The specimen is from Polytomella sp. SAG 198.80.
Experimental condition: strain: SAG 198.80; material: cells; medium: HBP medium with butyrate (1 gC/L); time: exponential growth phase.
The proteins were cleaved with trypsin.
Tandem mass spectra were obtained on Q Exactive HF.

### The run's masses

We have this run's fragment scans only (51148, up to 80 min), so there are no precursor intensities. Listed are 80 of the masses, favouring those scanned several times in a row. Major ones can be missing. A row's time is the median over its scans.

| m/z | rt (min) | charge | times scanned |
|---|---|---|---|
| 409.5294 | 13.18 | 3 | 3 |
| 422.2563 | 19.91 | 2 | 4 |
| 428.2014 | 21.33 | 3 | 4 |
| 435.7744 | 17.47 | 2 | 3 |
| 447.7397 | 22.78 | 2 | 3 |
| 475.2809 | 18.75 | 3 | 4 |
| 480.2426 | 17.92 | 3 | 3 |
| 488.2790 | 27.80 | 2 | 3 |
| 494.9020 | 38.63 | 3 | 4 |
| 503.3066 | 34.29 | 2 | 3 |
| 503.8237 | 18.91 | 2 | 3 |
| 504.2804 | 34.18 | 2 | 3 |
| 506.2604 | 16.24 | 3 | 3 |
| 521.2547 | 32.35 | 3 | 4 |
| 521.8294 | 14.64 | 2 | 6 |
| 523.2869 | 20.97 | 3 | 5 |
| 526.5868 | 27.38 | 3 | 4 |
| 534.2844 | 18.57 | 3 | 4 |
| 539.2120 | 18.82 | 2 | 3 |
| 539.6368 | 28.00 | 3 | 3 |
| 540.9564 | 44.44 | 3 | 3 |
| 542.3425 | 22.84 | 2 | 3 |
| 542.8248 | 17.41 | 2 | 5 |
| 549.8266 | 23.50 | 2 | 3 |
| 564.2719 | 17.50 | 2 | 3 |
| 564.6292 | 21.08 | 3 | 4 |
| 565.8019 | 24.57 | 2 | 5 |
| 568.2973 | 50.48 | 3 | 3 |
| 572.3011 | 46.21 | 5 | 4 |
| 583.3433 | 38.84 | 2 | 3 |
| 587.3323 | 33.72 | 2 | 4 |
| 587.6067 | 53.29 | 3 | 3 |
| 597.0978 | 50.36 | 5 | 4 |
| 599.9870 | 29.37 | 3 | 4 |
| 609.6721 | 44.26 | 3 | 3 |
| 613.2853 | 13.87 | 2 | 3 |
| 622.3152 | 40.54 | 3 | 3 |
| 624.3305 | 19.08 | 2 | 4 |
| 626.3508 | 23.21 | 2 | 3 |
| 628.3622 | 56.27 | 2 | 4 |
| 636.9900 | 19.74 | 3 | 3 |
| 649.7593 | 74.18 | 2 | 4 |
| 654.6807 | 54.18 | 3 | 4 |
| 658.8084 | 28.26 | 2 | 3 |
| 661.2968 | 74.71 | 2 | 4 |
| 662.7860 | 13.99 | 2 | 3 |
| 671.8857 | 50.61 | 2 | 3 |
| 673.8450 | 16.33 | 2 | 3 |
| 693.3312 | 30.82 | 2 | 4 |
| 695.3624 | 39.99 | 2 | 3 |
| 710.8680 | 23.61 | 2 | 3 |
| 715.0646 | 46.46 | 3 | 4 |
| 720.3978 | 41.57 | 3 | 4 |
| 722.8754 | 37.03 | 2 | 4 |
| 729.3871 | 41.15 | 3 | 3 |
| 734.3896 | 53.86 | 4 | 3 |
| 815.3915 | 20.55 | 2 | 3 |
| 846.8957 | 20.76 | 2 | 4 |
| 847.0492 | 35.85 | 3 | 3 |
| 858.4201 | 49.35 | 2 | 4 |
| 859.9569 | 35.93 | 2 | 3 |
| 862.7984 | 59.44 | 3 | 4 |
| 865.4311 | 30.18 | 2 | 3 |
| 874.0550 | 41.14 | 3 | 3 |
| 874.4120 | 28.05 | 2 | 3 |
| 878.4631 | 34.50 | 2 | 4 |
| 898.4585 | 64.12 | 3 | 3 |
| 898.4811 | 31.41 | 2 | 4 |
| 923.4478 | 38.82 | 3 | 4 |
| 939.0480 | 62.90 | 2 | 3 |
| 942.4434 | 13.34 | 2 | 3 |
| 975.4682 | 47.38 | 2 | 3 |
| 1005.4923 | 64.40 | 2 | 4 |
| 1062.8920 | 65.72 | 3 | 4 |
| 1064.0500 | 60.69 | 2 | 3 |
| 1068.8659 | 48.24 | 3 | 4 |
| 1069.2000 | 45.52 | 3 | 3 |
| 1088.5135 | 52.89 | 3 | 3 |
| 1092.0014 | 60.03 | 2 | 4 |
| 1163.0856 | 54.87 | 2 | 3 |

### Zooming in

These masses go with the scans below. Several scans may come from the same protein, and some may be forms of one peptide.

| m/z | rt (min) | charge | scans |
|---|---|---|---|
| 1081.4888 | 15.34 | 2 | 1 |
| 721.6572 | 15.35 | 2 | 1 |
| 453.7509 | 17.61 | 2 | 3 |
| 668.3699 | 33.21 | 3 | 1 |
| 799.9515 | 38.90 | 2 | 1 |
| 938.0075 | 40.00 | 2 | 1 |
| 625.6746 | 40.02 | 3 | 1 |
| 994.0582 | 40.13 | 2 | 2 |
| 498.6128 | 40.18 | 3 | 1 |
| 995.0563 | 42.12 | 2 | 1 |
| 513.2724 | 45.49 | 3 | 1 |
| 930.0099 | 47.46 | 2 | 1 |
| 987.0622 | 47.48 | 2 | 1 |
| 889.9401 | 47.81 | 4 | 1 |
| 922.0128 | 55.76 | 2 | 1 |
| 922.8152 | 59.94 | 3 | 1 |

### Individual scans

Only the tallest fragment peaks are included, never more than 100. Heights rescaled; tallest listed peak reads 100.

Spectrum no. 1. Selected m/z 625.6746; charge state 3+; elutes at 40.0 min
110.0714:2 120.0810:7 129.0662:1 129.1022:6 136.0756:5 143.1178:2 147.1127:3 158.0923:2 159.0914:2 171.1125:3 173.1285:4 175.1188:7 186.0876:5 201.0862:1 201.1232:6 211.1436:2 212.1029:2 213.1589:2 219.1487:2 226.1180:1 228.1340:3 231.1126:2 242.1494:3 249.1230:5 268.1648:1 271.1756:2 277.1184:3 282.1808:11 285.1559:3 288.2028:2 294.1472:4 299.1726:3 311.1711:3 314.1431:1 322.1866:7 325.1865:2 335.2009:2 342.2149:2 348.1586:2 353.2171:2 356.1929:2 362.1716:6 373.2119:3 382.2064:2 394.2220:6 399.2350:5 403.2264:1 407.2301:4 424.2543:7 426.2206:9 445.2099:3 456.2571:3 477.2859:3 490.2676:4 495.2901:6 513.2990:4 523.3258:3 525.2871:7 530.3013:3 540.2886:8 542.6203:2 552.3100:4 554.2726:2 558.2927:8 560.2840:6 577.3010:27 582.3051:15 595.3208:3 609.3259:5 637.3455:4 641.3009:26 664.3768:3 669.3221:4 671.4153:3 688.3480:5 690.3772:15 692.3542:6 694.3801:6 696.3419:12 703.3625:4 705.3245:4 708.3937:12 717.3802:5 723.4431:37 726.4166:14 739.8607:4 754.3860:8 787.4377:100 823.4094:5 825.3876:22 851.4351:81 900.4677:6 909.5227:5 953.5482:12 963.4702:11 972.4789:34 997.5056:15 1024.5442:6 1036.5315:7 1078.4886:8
Fragment matches: y1+ = 147.1127 | y2+ = 294.1472 | y3+ = 407.2301 | y4+ = 554.2726 | y5+ = 641.3009 | y6+ = 754.3860 | y7+ = 851.4351 | y7++ = 426.2206 | y9+ = 1036.5315 | y14++ = 703.3625 | b2+ = 201.1232 | b9+ = 726.4166 | y1-H2O+ = 129.1022 | y2-NH3+ = 277.1184 | y4-CH4SO+ = 490.2676 | y5-CH4SO+ = 577.3010 | y7-CH4SO+ = 787.4377 | y7-CH4SO++ = 394.2220 | b3-H2O+ = 282.1808 | b6-H2O+ = 523.3258 | b9-H2O+ = 708.3937 | a2+ = 173.1285 | AGG internal = 186.0876 | GGI internal = 228.1340 | LGA internal = 242.1494 | GGIG internal = 285.1559 | IGQ internal = 299.1726 | LSM(ox) internal = 348.1586 | GIGQ internal = 356.1929 | PLSM(ox) internal = 445.2099 | PLSM(ox)L internal = 558.2927
Top hit: VTVLGAAGGIGQPLSM(ox)LM(ox)K
Match probability: 0.99

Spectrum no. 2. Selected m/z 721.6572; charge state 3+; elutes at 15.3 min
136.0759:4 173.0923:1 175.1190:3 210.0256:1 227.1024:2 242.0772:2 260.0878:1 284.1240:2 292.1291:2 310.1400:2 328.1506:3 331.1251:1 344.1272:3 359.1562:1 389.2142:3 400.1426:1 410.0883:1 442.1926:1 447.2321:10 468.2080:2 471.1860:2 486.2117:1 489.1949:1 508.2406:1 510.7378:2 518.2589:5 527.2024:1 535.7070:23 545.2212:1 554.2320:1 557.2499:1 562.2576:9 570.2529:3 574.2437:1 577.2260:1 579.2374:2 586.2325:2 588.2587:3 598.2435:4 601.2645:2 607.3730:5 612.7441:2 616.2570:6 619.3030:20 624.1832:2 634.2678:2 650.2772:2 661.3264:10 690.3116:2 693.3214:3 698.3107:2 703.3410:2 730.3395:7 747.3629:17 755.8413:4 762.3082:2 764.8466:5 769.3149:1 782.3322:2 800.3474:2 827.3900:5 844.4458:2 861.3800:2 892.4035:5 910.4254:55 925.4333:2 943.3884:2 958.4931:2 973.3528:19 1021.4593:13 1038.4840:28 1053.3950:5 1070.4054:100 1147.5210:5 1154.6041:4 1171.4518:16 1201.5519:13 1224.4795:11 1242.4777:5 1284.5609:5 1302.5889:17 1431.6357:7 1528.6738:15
Fragment matches: y1+ = 175.1190 | y3+ = 389.2142 | y4+ = 518.2589 | y5+ = 619.3030 | y6+ = 747.3629 | y7+ = 910.4254 | y8+ = 1038.4840 | y9+ = 1201.5519 | y10+ = 1302.5889 | y11+ = 1431.6357 | y12++ = 764.8466 | b2+ = 173.0923 | b7+ = 634.2678 | y6-NH3+ = 730.3395 | y8-NH3+ = 1021.4593 | y8-H2O++ = 510.7378 | y12-H2O++ = 755.8413 | b3-H2O+ = 284.1240 | b6-H2O+ = 545.2212 | b7-H2O+ = 616.2570 | PE internal = 227.1024 | YQ internal = 292.1291 | PET-H2O internal = 310.1400 | PET internal = 328.1506 | QTE internal = 359.1562 | PETYQY internal = 782.3322 | Imm-Y = 136.0759
Top hit: ATESSSAPETYQYQTEVDR via the M+1 peak
Match probability: 0.99

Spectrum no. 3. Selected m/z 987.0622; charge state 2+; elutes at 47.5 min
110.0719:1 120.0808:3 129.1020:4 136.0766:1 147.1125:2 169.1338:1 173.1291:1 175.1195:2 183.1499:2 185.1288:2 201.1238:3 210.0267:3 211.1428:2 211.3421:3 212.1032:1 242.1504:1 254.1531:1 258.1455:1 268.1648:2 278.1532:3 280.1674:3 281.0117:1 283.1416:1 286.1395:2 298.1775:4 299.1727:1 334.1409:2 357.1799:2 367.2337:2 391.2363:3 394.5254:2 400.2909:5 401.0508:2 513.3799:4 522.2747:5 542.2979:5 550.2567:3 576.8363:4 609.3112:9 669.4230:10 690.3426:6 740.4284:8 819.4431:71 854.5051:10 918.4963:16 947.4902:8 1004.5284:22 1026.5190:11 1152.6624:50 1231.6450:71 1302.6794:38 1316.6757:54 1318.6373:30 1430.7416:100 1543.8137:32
Fragment matches: y1+ = 147.1125 | y2+ = 278.1532 | y3+ = 391.2363 | y4+ = 522.2747 | y5+ = 609.3112 | y7+ = 819.4431 | y8+ = 947.4902 | y9+ = 1004.5284 | y12+ = 1231.6450 | y13+ = 1302.6794 | y15+ = 1430.7416 | y16+ = 1543.8137 | b7+ = 669.4230 | b10+ = 854.5051 | b13+ = 1152.6624 | b13++ = 576.8363 | y1-H2O+ = 129.1020 | b2-NH3+ = 211.1428 | VT-CO internal = 173.1291 | VT internal = 201.1238 | LGA internal = 242.1504 | PLSML internal = 542.2979
Top hit: KVTVLGAAGGIGQPLSMLMK via the M+2 peak
Match probability: 0.99

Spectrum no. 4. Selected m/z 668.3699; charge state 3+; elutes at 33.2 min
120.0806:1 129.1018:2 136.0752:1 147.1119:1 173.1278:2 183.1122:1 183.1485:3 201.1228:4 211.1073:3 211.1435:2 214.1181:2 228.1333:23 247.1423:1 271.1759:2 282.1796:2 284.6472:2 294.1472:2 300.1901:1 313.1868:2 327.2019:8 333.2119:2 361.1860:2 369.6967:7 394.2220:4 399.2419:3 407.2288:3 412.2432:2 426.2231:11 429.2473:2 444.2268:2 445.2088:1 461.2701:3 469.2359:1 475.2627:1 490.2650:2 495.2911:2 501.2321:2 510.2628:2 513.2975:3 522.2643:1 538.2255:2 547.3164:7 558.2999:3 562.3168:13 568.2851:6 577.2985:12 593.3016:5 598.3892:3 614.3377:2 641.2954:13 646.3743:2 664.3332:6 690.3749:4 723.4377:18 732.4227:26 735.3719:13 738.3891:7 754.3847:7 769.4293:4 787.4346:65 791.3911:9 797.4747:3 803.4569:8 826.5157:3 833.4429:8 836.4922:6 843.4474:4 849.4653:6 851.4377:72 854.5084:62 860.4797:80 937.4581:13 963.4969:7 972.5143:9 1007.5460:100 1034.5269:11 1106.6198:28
Relative to scan 1, this peptide measures about 128.09 Da heavier. Recurring here: that scan's y1+, y2+, y3+, y5+, y6+, y7+ and y7++. Moved by the same mass: scan 1's b9+ to 854.5084 (b10+ here).
Fragment matches: y1+ = 147.1119 | y2+ = 294.1472 | y3+ = 407.2288 | y5+ = 641.2954 | y6+ = 754.3847 | y7+ = 851.4377 | y7++ = 426.2231 | b6+ = 598.3892 | b9+ = 797.4747 | b9++ = 399.2419 | b10+ = 854.5084 | y1-H2O+ = 129.1018 | y4-CH4SO+ = 490.2650 | y5-CH4SO+ = 577.2985 | y7-CH4SO+ = 787.4346 | y7-CH4SO++ = 394.2220 | y9-CH4SO+ = 972.5143 | b2-NH3+ = 211.1435 | b8-NH3+ = 723.4377 | b10-H2O+ = 836.4922 | a10+ = 826.5157 | GGI internal = 228.1333 | VTV-H2O internal = 282.1796 | VTV internal = 300.1901 | LGAA internal = 313.1868 | PLSM(ox) internal = 445.2088
Top hit: KVTVLGAAGGIGQPLSM(ox)LM(ox)K
Match probability: 0.90

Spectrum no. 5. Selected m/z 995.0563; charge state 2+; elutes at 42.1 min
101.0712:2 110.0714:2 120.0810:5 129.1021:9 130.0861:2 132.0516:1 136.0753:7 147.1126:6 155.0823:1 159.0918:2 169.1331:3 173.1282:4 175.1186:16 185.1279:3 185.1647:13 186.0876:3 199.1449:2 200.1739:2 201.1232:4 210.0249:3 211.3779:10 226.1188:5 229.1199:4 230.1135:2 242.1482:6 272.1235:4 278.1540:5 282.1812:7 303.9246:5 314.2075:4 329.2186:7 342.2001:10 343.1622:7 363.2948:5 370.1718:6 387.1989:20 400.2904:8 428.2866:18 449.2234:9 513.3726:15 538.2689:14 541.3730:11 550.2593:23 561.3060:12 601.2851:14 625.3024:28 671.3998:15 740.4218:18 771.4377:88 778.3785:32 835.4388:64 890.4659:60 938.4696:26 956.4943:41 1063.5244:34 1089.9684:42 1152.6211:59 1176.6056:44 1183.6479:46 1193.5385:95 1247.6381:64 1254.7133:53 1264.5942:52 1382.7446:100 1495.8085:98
Fragment matches: y1+ = 147.1126 | y2+ = 278.1540 | y4+ = 538.2689 | y5+ = 625.3024 | y7+ = 835.4388 | y12+ = 1247.6381 | b3+ = 329.2186 | b4+ = 428.2866 | b5+ = 541.3730 | y1-H2O+ = 129.1021 | y1-NH3+ = 130.0861 | y5-CH4SO+ = 561.3060 | y7-CH4SO+ = 771.4377 | y12-CH4SO+ = 1183.6479 | y15-CH4SO+ = 1382.7446 | a2+ = 200.1739 | a4+ = 400.2904 | a5+ = 513.3726 | Imm-Q = 101.0712
Top hit: KVTVLGAAGGIGQPLSM(ox)LMK via the M+2 peak
Match probability: 0.70
Other candidates: something else (0.30)

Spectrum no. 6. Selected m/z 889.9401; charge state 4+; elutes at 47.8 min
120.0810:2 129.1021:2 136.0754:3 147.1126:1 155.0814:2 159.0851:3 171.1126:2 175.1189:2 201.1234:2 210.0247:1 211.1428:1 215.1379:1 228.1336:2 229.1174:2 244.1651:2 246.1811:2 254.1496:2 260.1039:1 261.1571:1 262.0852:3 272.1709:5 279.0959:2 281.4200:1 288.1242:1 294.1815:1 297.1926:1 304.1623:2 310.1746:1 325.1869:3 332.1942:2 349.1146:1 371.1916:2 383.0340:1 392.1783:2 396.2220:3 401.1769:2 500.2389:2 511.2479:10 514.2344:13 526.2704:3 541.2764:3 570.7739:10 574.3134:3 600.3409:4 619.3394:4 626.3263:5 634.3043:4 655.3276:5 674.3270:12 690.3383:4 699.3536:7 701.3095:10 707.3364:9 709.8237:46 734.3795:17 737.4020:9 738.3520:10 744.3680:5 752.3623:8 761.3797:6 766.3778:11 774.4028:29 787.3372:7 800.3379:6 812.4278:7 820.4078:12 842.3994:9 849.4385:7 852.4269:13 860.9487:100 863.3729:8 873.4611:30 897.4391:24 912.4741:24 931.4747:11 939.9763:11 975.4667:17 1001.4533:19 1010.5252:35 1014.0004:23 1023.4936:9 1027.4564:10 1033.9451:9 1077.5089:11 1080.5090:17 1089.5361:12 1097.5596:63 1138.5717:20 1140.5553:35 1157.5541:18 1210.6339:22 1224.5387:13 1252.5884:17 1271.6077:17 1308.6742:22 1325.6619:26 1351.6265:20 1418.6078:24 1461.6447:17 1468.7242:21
Fragment matches: y1+ = 147.1126 | y2+ = 246.1811 | y7+ = 774.4028 | y9+ = 1010.5252 | y10+ = 1097.5596 | y11+ = 1210.6339 | y12+ = 1325.6619 | y14++ = 734.3795 | y16++ = 812.4278 | y17++ = 860.9487 | y17+++ = 574.3134 | y19++ = 939.9763 | b2+ = 262.0852 | b3+ = 349.1146 | b7+ = 800.3379 | b9+ = 1027.4564 | b9++ = 514.2344 | b10+ = 1140.5553 | b10++ = 570.7739 | b12++ = 709.8237 | b13++ = 766.3778 | y1-H2O+ = 129.1021 | y12-NH3+ = 1308.6742 | y13-NH3++ = 690.3383 | y17-NH3++ = 852.4269 | y19-NH3++ = 931.4747 | b12-NH3++ = 701.3095 | PG internal = 155.0814 | VA internal = 171.1126 | IS internal = 201.1234 | QV internal = 228.1336 | DL internal = 229.1174 | PGV internal = 254.1496 | LF internal = 261.1571 | YD internal = 279.0959 | PGVA internal = 325.1869 | AADI internal = 371.1916 | LYD internal = 392.1783 | PGVAA internal = 396.2220 | NTNA internal = 401.1769 | PGVAAD internal = 511.2479 | Imm-F = 120.0810 | Imm-Y = 136.0754
Top hit: M(ox)NSQVSHLNLYDLFGTPGVAADISHVNTNAQVK
Match probability: 0.99

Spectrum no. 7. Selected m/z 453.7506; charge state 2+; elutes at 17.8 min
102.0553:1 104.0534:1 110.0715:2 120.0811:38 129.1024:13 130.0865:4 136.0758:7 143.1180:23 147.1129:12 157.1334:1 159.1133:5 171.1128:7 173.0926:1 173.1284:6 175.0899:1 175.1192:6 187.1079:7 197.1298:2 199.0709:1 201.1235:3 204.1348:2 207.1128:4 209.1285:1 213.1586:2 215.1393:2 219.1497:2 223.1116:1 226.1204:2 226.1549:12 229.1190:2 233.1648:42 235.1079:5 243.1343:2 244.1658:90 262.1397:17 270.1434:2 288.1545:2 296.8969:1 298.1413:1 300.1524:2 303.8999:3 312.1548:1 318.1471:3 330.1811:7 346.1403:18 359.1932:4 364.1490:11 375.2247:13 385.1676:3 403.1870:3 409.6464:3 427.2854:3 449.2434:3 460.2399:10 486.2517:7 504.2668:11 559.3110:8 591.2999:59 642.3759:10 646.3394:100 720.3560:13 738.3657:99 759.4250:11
Fragment matches: y1+ = 147.1129 | y2+ = 244.1658 | y3+ = 359.1932 | y4+ = 460.2399 | y5+ = 559.3110 | y6+ = 646.3394 | y7+ = 759.4250 | y1-H2O+ = 129.1024 | y1-NH3+ = 130.0865 | y2-H2O+ = 226.1549 | b3-H2O+ = 330.1811 | a2+ = 233.1648 | SV-CO internal = 159.1133 | LS-CO internal = 173.1284 | SV internal = 187.1079 | LS internal = 201.1235 | SVT-H2O internal = 270.1434 | SVT internal = 288.1545 | Imm-F = 120.0811
Top hit: FLSVTDPK
Match probability: 0.99

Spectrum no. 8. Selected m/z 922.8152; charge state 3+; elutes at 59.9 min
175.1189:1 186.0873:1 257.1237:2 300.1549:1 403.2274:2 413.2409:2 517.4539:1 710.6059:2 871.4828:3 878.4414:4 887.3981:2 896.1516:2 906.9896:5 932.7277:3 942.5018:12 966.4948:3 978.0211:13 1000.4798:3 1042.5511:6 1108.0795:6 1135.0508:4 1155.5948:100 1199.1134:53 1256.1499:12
Fragment matches: y1+ = 175.1189 | y3+ = 403.2274 | y16++ = 871.4828 | y17++ = 906.9896 | y18++ = 942.5018 | y19++ = 978.0211 | y20++ = 1042.5511 | y22++ = 1155.5948 | y23++ = 1199.1134 | b2+ = 186.0873 | b3+ = 257.1237 | y9-NH3+ = 1000.4798 | PTLT internal = 413.2409
Top hit: GQALSPEEAAAAAEALLRPTLTSDLDR
Match probability: 0.90

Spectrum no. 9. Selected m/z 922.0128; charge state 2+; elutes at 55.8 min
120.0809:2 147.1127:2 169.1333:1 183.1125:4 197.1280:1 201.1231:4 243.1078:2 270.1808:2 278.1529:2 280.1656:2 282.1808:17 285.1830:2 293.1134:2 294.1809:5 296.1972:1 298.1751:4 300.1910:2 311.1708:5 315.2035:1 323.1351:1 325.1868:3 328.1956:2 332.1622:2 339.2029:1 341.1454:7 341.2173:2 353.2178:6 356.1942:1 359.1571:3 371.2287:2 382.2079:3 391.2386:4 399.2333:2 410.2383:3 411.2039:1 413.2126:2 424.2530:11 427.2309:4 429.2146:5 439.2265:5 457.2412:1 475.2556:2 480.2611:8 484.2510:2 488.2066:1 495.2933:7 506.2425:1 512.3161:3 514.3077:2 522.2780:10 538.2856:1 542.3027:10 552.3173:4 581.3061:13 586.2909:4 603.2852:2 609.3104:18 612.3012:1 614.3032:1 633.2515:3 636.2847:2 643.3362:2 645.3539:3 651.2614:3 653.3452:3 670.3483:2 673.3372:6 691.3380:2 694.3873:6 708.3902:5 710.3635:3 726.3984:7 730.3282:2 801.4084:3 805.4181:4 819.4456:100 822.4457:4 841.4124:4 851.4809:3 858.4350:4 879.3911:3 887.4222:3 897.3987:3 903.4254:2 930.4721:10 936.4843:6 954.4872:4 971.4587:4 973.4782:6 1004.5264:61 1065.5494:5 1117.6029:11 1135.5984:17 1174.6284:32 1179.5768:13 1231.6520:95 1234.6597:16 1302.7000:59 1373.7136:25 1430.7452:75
Against scan 1, the neutral mass is about 31.99 Da lighter. The peaks in common include that scan's b2+ and y1+. Moved by the same mass: scan 1's y4+ to 522.2780, y5+ to 609.3104, y7+ to 819.4456, y9+ to 1004.5264.
Fragment matches: y1+ = 147.1127 | y2+ = 278.1529 | y3+ = 391.2386 | y4+ = 522.2780 | y5+ = 609.3104 | y7+ = 819.4456 | y9+ = 1004.5264 | y10+ = 1117.6029 | y11+ = 1174.6284 | y12+ = 1231.6520 | y13+ = 1302.7000 | y14+ = 1373.7136 | y15+ = 1430.7452 | b2+ = 201.1231 | b3+ = 300.1910 | y8-NH3+ = 930.4721 | y13-NH3++ = 643.3362 | b2-H2O+ = 183.1125 | b3-H2O+ = 282.1808 | VLG internal = 270.1808 | PLS-H2O internal = 280.1656 | PLS internal = 298.1751 | LSM internal = 332.1622 | QPL internal = 339.2029 | VLGA internal = 341.2173 | GIGQ internal = 356.1942 | TVLG internal = 371.2287 | PLSM internal = 429.2146 | PLSML internal = 542.3027 | PLSMLM internal = 673.3372
Top hit: VTVLGAAGGIGQPLSMLMK
Match probability: 0.99
Probable co-eluting peptide: VDGSVYEFPVNQTFNENQITWFK/3 at m/z 921.44, with y2+ = 294.1809 | b4+ = 359.1571 | y3+ = 480.2611 | y4+ = 581.3061 | y5+ = 694.3873 | y6+ = 822.4457 | b8+ = 897.3987 | y9+ = 1179.5768

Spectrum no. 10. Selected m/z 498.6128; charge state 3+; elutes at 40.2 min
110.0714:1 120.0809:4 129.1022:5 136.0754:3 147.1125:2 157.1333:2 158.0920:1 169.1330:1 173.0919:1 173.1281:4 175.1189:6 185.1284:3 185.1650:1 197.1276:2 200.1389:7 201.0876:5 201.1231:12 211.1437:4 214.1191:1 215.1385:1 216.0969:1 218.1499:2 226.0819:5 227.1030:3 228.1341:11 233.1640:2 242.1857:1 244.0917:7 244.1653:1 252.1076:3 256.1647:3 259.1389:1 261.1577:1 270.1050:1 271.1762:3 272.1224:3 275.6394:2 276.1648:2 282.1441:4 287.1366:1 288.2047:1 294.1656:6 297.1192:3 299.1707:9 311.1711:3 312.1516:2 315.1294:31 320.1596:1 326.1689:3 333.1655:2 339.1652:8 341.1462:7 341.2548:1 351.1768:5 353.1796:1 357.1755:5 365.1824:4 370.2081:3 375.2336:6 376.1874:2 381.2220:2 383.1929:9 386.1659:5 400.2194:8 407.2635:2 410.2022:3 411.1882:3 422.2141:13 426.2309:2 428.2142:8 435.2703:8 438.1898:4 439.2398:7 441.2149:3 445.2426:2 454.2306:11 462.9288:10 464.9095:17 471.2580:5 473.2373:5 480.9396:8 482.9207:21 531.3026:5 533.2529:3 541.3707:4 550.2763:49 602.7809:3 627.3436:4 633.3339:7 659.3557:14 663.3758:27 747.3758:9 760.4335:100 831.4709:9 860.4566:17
Fragment matches: y1+ = 175.1189 | y2+ = 288.2047 | y3+ = 435.2703 | y5+ = 663.3758 | y6+ = 760.4335 | y7+ = 831.4709 | b2+ = 252.1076 | b3+ = 351.1768 | b4+ = 422.2141 | b5+ = 550.2763 | b5++ = 275.6394 | y1-NH3+ = 158.0920 | y2-NH3+ = 271.1762 | b3-H2O+ = 333.1655 | VAQ internal = 299.1707 | PLD internal = 326.1689 | LDF internal = 376.1874 | PLDF internal = 473.2373 | Imm-H = 110.0714 | Imm-F = 120.0809
Top hit: HNVAQLAPLDFIR
Match probability: 0.99

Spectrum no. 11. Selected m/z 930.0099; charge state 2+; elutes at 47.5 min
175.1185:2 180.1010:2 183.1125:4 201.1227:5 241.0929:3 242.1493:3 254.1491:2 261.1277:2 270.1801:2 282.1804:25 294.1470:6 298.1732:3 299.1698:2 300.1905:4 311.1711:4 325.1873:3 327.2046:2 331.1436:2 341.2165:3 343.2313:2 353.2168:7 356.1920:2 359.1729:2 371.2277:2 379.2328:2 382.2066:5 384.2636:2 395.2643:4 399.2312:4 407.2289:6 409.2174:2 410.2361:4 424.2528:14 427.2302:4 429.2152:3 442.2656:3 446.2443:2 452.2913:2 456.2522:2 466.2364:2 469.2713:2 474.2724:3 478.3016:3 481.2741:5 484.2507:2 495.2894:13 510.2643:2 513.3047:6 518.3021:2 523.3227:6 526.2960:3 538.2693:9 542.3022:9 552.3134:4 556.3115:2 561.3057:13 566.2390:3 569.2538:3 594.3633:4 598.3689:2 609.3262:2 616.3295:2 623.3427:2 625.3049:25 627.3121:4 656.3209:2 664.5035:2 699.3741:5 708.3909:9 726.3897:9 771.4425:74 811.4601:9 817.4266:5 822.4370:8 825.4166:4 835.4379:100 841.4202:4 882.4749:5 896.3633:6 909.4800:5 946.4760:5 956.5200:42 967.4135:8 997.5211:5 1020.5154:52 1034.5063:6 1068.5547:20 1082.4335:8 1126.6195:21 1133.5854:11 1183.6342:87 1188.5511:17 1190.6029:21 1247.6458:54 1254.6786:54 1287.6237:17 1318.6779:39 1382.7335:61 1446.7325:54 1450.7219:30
Against scan 1, the neutral mass is about 16.00 Da lighter. Shared peaks include that scan's b2+, y2+ and y3+. Shifted by that mass: that scan's y4+ to 538.2693, y5+ to 625.3049, y7+ to 835.4379, y9+ to 1020.5154.
Fragment matches: y2+ = 294.1470 | y3+ = 407.2289 | y4+ = 538.2693 | y5+ = 625.3049 | y7+ = 835.4379 | y9+ = 1020.5154 | y12+ = 1247.6458 | y13+ = 1318.6779 | y15+ = 1446.7325 | b2+ = 201.1227 | b3+ = 300.1905 | y3-CH4SO+ = 343.2313 | y4-CH4SO+ = 474.2724 | y5-CH4SO+ = 561.3057 | y7-CH4SO+ = 771.4425 | y7-H2O+ = 817.4266 | y8-NH3+ = 946.4760 | y9-CH4SO+ = 956.5200 | y11-CH4SO+ = 1126.6195 | y13-CH4SO+ = 1254.6786 | y15-CH4SO+ = 1382.7335 | b2-H2O+ = 183.1125 | b3-H2O+ = 282.1804 | b4-H2O+ = 395.2643 | b6-H2O+ = 523.3227 | b7-H2O+ = 594.3633 | LGA internal = 242.1493 | VLG internal = 270.1801 | PLS internal = 298.1732 | IGQ internal = 299.1698 | VLGA internal = 341.2165 | GIGQ internal = 356.1920 | TVLG internal = 371.2277 | PLSM internal = 429.2152
Top hit: VTVLGAAGGIGQPLSMLM(ox)K
Match probability: 0.99

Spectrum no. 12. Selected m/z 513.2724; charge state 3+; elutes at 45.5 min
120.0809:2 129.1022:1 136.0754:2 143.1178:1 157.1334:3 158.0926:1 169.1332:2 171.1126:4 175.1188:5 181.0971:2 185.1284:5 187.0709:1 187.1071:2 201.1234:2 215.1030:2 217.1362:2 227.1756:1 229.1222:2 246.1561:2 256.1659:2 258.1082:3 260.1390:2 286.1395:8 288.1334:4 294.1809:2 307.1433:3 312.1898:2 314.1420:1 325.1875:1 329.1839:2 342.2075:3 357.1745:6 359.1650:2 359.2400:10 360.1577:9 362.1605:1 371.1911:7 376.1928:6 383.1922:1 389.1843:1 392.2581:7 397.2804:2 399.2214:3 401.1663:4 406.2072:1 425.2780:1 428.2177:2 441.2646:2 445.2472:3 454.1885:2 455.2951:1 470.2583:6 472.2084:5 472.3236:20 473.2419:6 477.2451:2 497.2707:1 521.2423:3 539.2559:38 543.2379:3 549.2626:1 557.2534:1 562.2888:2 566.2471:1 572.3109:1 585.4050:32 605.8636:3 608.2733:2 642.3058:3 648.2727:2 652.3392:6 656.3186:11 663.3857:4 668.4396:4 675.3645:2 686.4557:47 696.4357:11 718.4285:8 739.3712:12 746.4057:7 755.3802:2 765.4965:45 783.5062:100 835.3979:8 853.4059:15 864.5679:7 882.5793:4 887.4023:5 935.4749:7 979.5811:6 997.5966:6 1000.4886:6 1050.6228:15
Fragment matches: y1+ = 175.1188 | y3+ = 376.1928 | y4+ = 539.2559 | y5+ = 652.3392 | y6+ = 739.3712 | y7+ = 853.4059 | b3+ = 360.1577 | b4+ = 473.2419 | y1-NH3+ = 158.0926 | y3-NH3+ = 359.1650 | y4-H2O+ = 521.2423 | y7-H2O+ = 835.3979 | a2+ = 217.1362 | a4+ = 445.2472 | Imm-Y = 136.0754
Top hit: LMDIIVNSLYSNR
Match probability: 0.99
Probable co-eluting peptide: LAADVADVPTLIIAR/3 at m/z 513.30, with b2+ = 185.1284 | y2+ = 246.1561 | b3+ = 256.1659 | y3+ = 359.2400 | b4+ = 371.1911 | b5+ = 470.2583 | y4+ = 472.3236 | y5+ = 585.4050 | b7+ = 656.3186 | y6+ = 686.4557 | y7+ = 783.5062 | y8+ = 882.5793 | y9+ = 997.5966

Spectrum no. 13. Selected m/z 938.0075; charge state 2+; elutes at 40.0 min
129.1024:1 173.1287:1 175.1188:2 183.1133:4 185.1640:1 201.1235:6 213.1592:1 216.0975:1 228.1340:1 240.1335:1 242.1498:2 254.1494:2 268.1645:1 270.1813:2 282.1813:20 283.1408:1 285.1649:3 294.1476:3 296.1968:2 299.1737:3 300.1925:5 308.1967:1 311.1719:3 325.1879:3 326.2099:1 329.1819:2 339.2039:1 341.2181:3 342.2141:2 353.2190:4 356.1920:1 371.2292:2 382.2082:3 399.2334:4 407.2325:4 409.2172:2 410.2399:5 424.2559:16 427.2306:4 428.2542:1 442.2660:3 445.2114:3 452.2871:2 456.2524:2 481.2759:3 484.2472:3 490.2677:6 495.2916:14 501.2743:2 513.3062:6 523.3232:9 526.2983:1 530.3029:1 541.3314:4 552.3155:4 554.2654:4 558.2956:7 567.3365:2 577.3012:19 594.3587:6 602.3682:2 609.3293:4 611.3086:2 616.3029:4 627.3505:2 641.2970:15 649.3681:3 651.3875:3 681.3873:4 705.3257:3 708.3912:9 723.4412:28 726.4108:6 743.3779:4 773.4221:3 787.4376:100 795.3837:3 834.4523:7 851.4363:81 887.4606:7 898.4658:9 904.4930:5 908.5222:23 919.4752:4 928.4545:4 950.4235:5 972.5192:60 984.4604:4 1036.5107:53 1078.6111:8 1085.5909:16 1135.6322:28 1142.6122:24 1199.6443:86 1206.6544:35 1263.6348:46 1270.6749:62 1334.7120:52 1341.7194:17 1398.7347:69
Same neutral mass as scan 1, in a different charge state and at about the same time. Shared peaks include scan 1's b2+, b9+, y2+, y3+, y4+, y5+, y7+ and y9+.
Fragment matches: y2+ = 294.1476 | y3+ = 407.2325 | y4+ = 554.2654 | y5+ = 641.2970 | y7+ = 851.4363 | y9+ = 1036.5107 | y12+ = 1263.6348 | b2+ = 201.1235 | b3+ = 300.1925 | b6+ = 541.3314 | b9+ = 726.4108 | y1-H2O+ = 129.1024 | y4-CH4SO+ = 490.2677 | y5-CH4SO+ = 577.3012 | y7-CH4SO+ = 787.4376 | y9-CH4SO+ = 972.5192 | y10-CH4SO+ = 1085.5909 | y11-CH4SO+ = 1142.6122 | y12-CH4SO+ = 1199.6443 | y13-CH4SO+ = 1270.6749 | y14-CH4SO+ = 1341.7194 | y15-CH4SO+ = 1398.7347 | b2-H2O+ = 183.1133 | b3-H2O+ = 282.1813 | b5-H2O+ = 452.2871 | b6-H2O+ = 523.3232 | b7-H2O+ = 594.3587 | b8-H2O+ = 651.3875 | a2+ = 173.1287 | GGI internal = 228.1340 | LGA internal = 242.1498 | VLG internal = 270.1813 | GQP internal = 283.1408 | QPL internal = 339.2039 | VLGA internal = 341.2181 | GIGQ internal = 356.1920 | TVLG internal = 371.2292 | PLSM(ox) internal = 445.2114 | PLSM(ox)L internal = 558.2956 | PLSM(ox)LM(ox) internal = 705.3257
Top hit: VTVLGAAGGIGQPLSM(ox)LM(ox)K
Match probability: 0.99

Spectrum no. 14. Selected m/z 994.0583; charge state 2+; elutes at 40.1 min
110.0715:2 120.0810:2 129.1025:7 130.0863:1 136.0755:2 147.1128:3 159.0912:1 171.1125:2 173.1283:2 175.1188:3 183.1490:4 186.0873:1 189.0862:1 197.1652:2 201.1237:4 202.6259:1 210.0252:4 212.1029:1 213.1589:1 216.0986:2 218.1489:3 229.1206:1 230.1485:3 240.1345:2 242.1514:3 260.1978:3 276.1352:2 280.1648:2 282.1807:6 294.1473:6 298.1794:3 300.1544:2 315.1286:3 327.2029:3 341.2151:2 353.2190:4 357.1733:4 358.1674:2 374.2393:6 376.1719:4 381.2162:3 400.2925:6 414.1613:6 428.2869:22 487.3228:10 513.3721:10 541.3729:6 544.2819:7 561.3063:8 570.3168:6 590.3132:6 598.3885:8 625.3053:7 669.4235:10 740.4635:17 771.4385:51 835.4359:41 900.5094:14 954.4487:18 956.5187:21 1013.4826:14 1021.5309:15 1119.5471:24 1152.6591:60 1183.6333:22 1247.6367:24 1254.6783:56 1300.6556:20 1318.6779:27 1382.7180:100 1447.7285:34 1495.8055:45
Relative to scan 4, this peptide measures about 15.99 Da lighter. Recurring here: that scan's b6+, y1+ and y2+. Moved by the same mass: that scan's y5+ to 625.3053, y7+ to 835.4359.
Fragment matches: y1+ = 147.1128 | y2+ = 294.1473 | y5+ = 625.3053 | y7+ = 835.4359 | y12+ = 1247.6367 | y13+ = 1318.6779 | b4+ = 428.2869 | b5+ = 541.3729 | b6+ = 598.3885 | b7+ = 669.4235 | b8+ = 740.4635 | b13+ = 1152.6591 | y1-H2O+ = 129.1025 | y1-NH3+ = 130.0863 | y2-CH4SO+ = 230.1485 | y2-H2O+ = 276.1352 | y5-CH4SO+ = 561.3063 | y7-CH4SO+ = 771.4385 | y9-CH4SO+ = 956.5187 | y13-CH4SO+ = 1254.6783 | y13-H2O+ = 1300.6556 | a4+ = 400.2925 | a5+ = 513.3721 | AGG internal = 186.0873 | VLGA internal = 341.2151
Top hit: KVTVLGAAGGIGQPLSMLM(ox)K
Match probability: 0.90

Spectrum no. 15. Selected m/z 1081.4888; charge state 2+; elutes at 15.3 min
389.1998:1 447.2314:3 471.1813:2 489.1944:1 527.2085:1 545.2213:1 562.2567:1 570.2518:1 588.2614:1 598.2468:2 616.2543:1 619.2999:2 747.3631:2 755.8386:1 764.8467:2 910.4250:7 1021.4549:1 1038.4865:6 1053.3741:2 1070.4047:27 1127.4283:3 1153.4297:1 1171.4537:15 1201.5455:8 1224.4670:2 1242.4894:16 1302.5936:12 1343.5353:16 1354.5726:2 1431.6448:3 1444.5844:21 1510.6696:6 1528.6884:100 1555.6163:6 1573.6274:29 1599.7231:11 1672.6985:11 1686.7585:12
Fragment matches: y5+ = 619.2999 | y6+ = 747.3631 | y7+ = 910.4250 | y8+ = 1038.4865 | y9+ = 1201.5455 | y10+ = 1302.5936 | y11+ = 1431.6448 | y12+ = 1528.6884 | y12++ = 764.8467 | y13+ = 1599.7231 | y14+ = 1686.7585 | y8-NH3+ = 1021.4549 | y12-H2O+ = 1510.6696 | y12-H2O++ = 755.8386 | b6-H2O+ = 545.2213 | b7-H2O+ = 616.2543
Top hit: ATESSSAPETYQYQTEVDR
Match probability: 0.90

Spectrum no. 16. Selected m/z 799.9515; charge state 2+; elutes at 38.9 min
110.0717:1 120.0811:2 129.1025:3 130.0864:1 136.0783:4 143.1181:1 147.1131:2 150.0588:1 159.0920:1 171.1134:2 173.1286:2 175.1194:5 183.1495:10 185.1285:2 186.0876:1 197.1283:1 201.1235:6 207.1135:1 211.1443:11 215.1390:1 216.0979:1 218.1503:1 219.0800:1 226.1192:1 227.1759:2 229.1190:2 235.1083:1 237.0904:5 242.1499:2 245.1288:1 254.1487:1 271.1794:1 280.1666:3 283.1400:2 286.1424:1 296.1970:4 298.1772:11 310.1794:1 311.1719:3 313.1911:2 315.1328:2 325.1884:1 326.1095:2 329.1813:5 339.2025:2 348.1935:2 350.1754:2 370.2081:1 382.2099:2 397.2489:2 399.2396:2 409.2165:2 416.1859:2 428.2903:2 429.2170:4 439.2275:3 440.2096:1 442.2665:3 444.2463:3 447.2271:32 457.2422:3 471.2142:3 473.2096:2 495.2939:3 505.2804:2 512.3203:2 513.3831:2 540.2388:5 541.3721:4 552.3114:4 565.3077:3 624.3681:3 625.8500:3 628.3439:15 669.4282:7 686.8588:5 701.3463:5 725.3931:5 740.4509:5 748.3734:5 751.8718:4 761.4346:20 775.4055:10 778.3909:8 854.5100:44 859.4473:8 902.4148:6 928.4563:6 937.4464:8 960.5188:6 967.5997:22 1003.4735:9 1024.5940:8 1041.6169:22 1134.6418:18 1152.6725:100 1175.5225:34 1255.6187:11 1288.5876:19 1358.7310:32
Relative to scan 14, the neutral mass is about 388.21 Da lighter. Recurring here: that scan's b4+, b5+, b7+ and b13+. Moved by the same mass: scan 14's y5+ to 237.0904 (y2+ here), y7+ to 447.2271 (y4+ here).
Fragment matches: y1+ = 150.0588 | y2+ = 237.0904 | y3+ = 350.1754 | y4+ = 447.2271 | y9+ = 859.4473 | b4+ = 428.2903 | b5+ = 541.3721 | b7+ = 669.4282 | b10+ = 854.5100 | b11+ = 967.5997 | b13+ = 1152.6725 | y2-H2O+ = 219.0800 | y4-H2O+ = 429.2170 | b2-NH3+ = 211.1443 | AGG internal = 186.0876 | LGA internal = 242.1499 | PLS-H2O internal = 280.1666 | GQP internal = 283.1400 | PLS internal = 298.1772 | QPL internal = 339.2025
Top hit: KVTVLGAAGGIGQPLSM
Match probability: 0.99

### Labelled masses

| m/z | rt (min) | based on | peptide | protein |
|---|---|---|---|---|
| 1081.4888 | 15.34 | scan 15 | ATESSSAPETYQYQTEVDR | Histidine kinase/HSP90-like ATPase domain-containing protein (A0A7S0VLQ9) |
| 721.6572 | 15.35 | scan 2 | ATESSSAPETYQYQTEVDR via the M+1 peak | Histidine kinase/HSP90-like ATPase domain-containing protein (A0A7S0VLQ9) |
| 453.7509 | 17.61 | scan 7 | FLSVTDPK | Histidine kinase/HSP90-like ATPase domain-containing protein (A0A7S0VLQ9) |
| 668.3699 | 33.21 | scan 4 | KVTVLGAAGGIGQPLSM(ox)LM(ox)K | Malate dehydrogenase (A0A6U0Y689) |
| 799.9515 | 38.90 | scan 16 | KVTVLGAAGGIGQPLSM | Malate dehydrogenase (A0A6U0Y689) |
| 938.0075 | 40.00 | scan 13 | VTVLGAAGGIGQPLSM(ox)LM(ox)K | Malate dehydrogenase (A0A6U0Y689) |
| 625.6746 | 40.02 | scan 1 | VTVLGAAGGIGQPLSM(ox)LM(ox)K | Malate dehydrogenase (A0A6U0Y689) |
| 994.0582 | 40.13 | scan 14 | KVTVLGAAGGIGQPLSMLM(ox)K | Malate dehydrogenase (A0A6U0Y689) |
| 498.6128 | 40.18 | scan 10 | HNVAQLAPLDFIR | Replication protein A subunit (A0A7S0ULP3) |
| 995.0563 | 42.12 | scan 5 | KVTVLGAAGGIGQPLSM(ox)LMK via the M+2 peak (uncertain) | Malate dehydrogenase (A0A6U0Y689), if the peptide is right |
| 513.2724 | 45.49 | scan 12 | LMDIIVNSLYSNR | Histidine kinase/HSP90-like ATPase domain-containing protein (A0A7S0VLQ9) |
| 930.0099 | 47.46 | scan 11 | VTVLGAAGGIGQPLSMLM(ox)K | Malate dehydrogenase (A0A6U0Y689) |
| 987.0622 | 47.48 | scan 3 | KVTVLGAAGGIGQPLSMLMK via the M+2 peak | Malate dehydrogenase (A0A6U0Y689) |
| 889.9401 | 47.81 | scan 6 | M(ox)NSQVSHLNLYDLFGTPGVAADISHVNTNAQVK | Malate dehydrogenase (A0A6U0Y689) |
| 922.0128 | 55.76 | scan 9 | VTVLGAAGGIGQPLSMLMK | Malate dehydrogenase (A0A6U0Y689) |
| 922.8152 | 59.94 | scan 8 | GQALSPEEAAAAAEALLRPTLTSDLDR | Replication protein A subunit (A0A7S0ULP3) |

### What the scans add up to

- Scans 1, 3, 4, 6, 9, 11, 13, 14 and 16: 4 peptides of Malate dehydrogenase (PPAR00522_LOCUS17819, A0A6U0Y689, Polytomella parva). These scans cover residues 26-78 of its 335 residues. Scan 5 may belong here too.
- Scans 2, 7, 12 and 15: 3 peptides of Histidine kinase/HSP90-like ATPase domain-containing protein (PPAR00522_LOCUS21960, A0A7S0VLQ9, Polytomella parva). These scans cover residues 89-120 and 140-147 of its 201 residues.
- Scans 8 and 10: 2 peptides of Replication protein A subunit (PPAR00522_LOCUS2555, A0A7S0ULP3, Polytomella parva). These scans cover residues 473-499 and 663-675 of its 687 residues.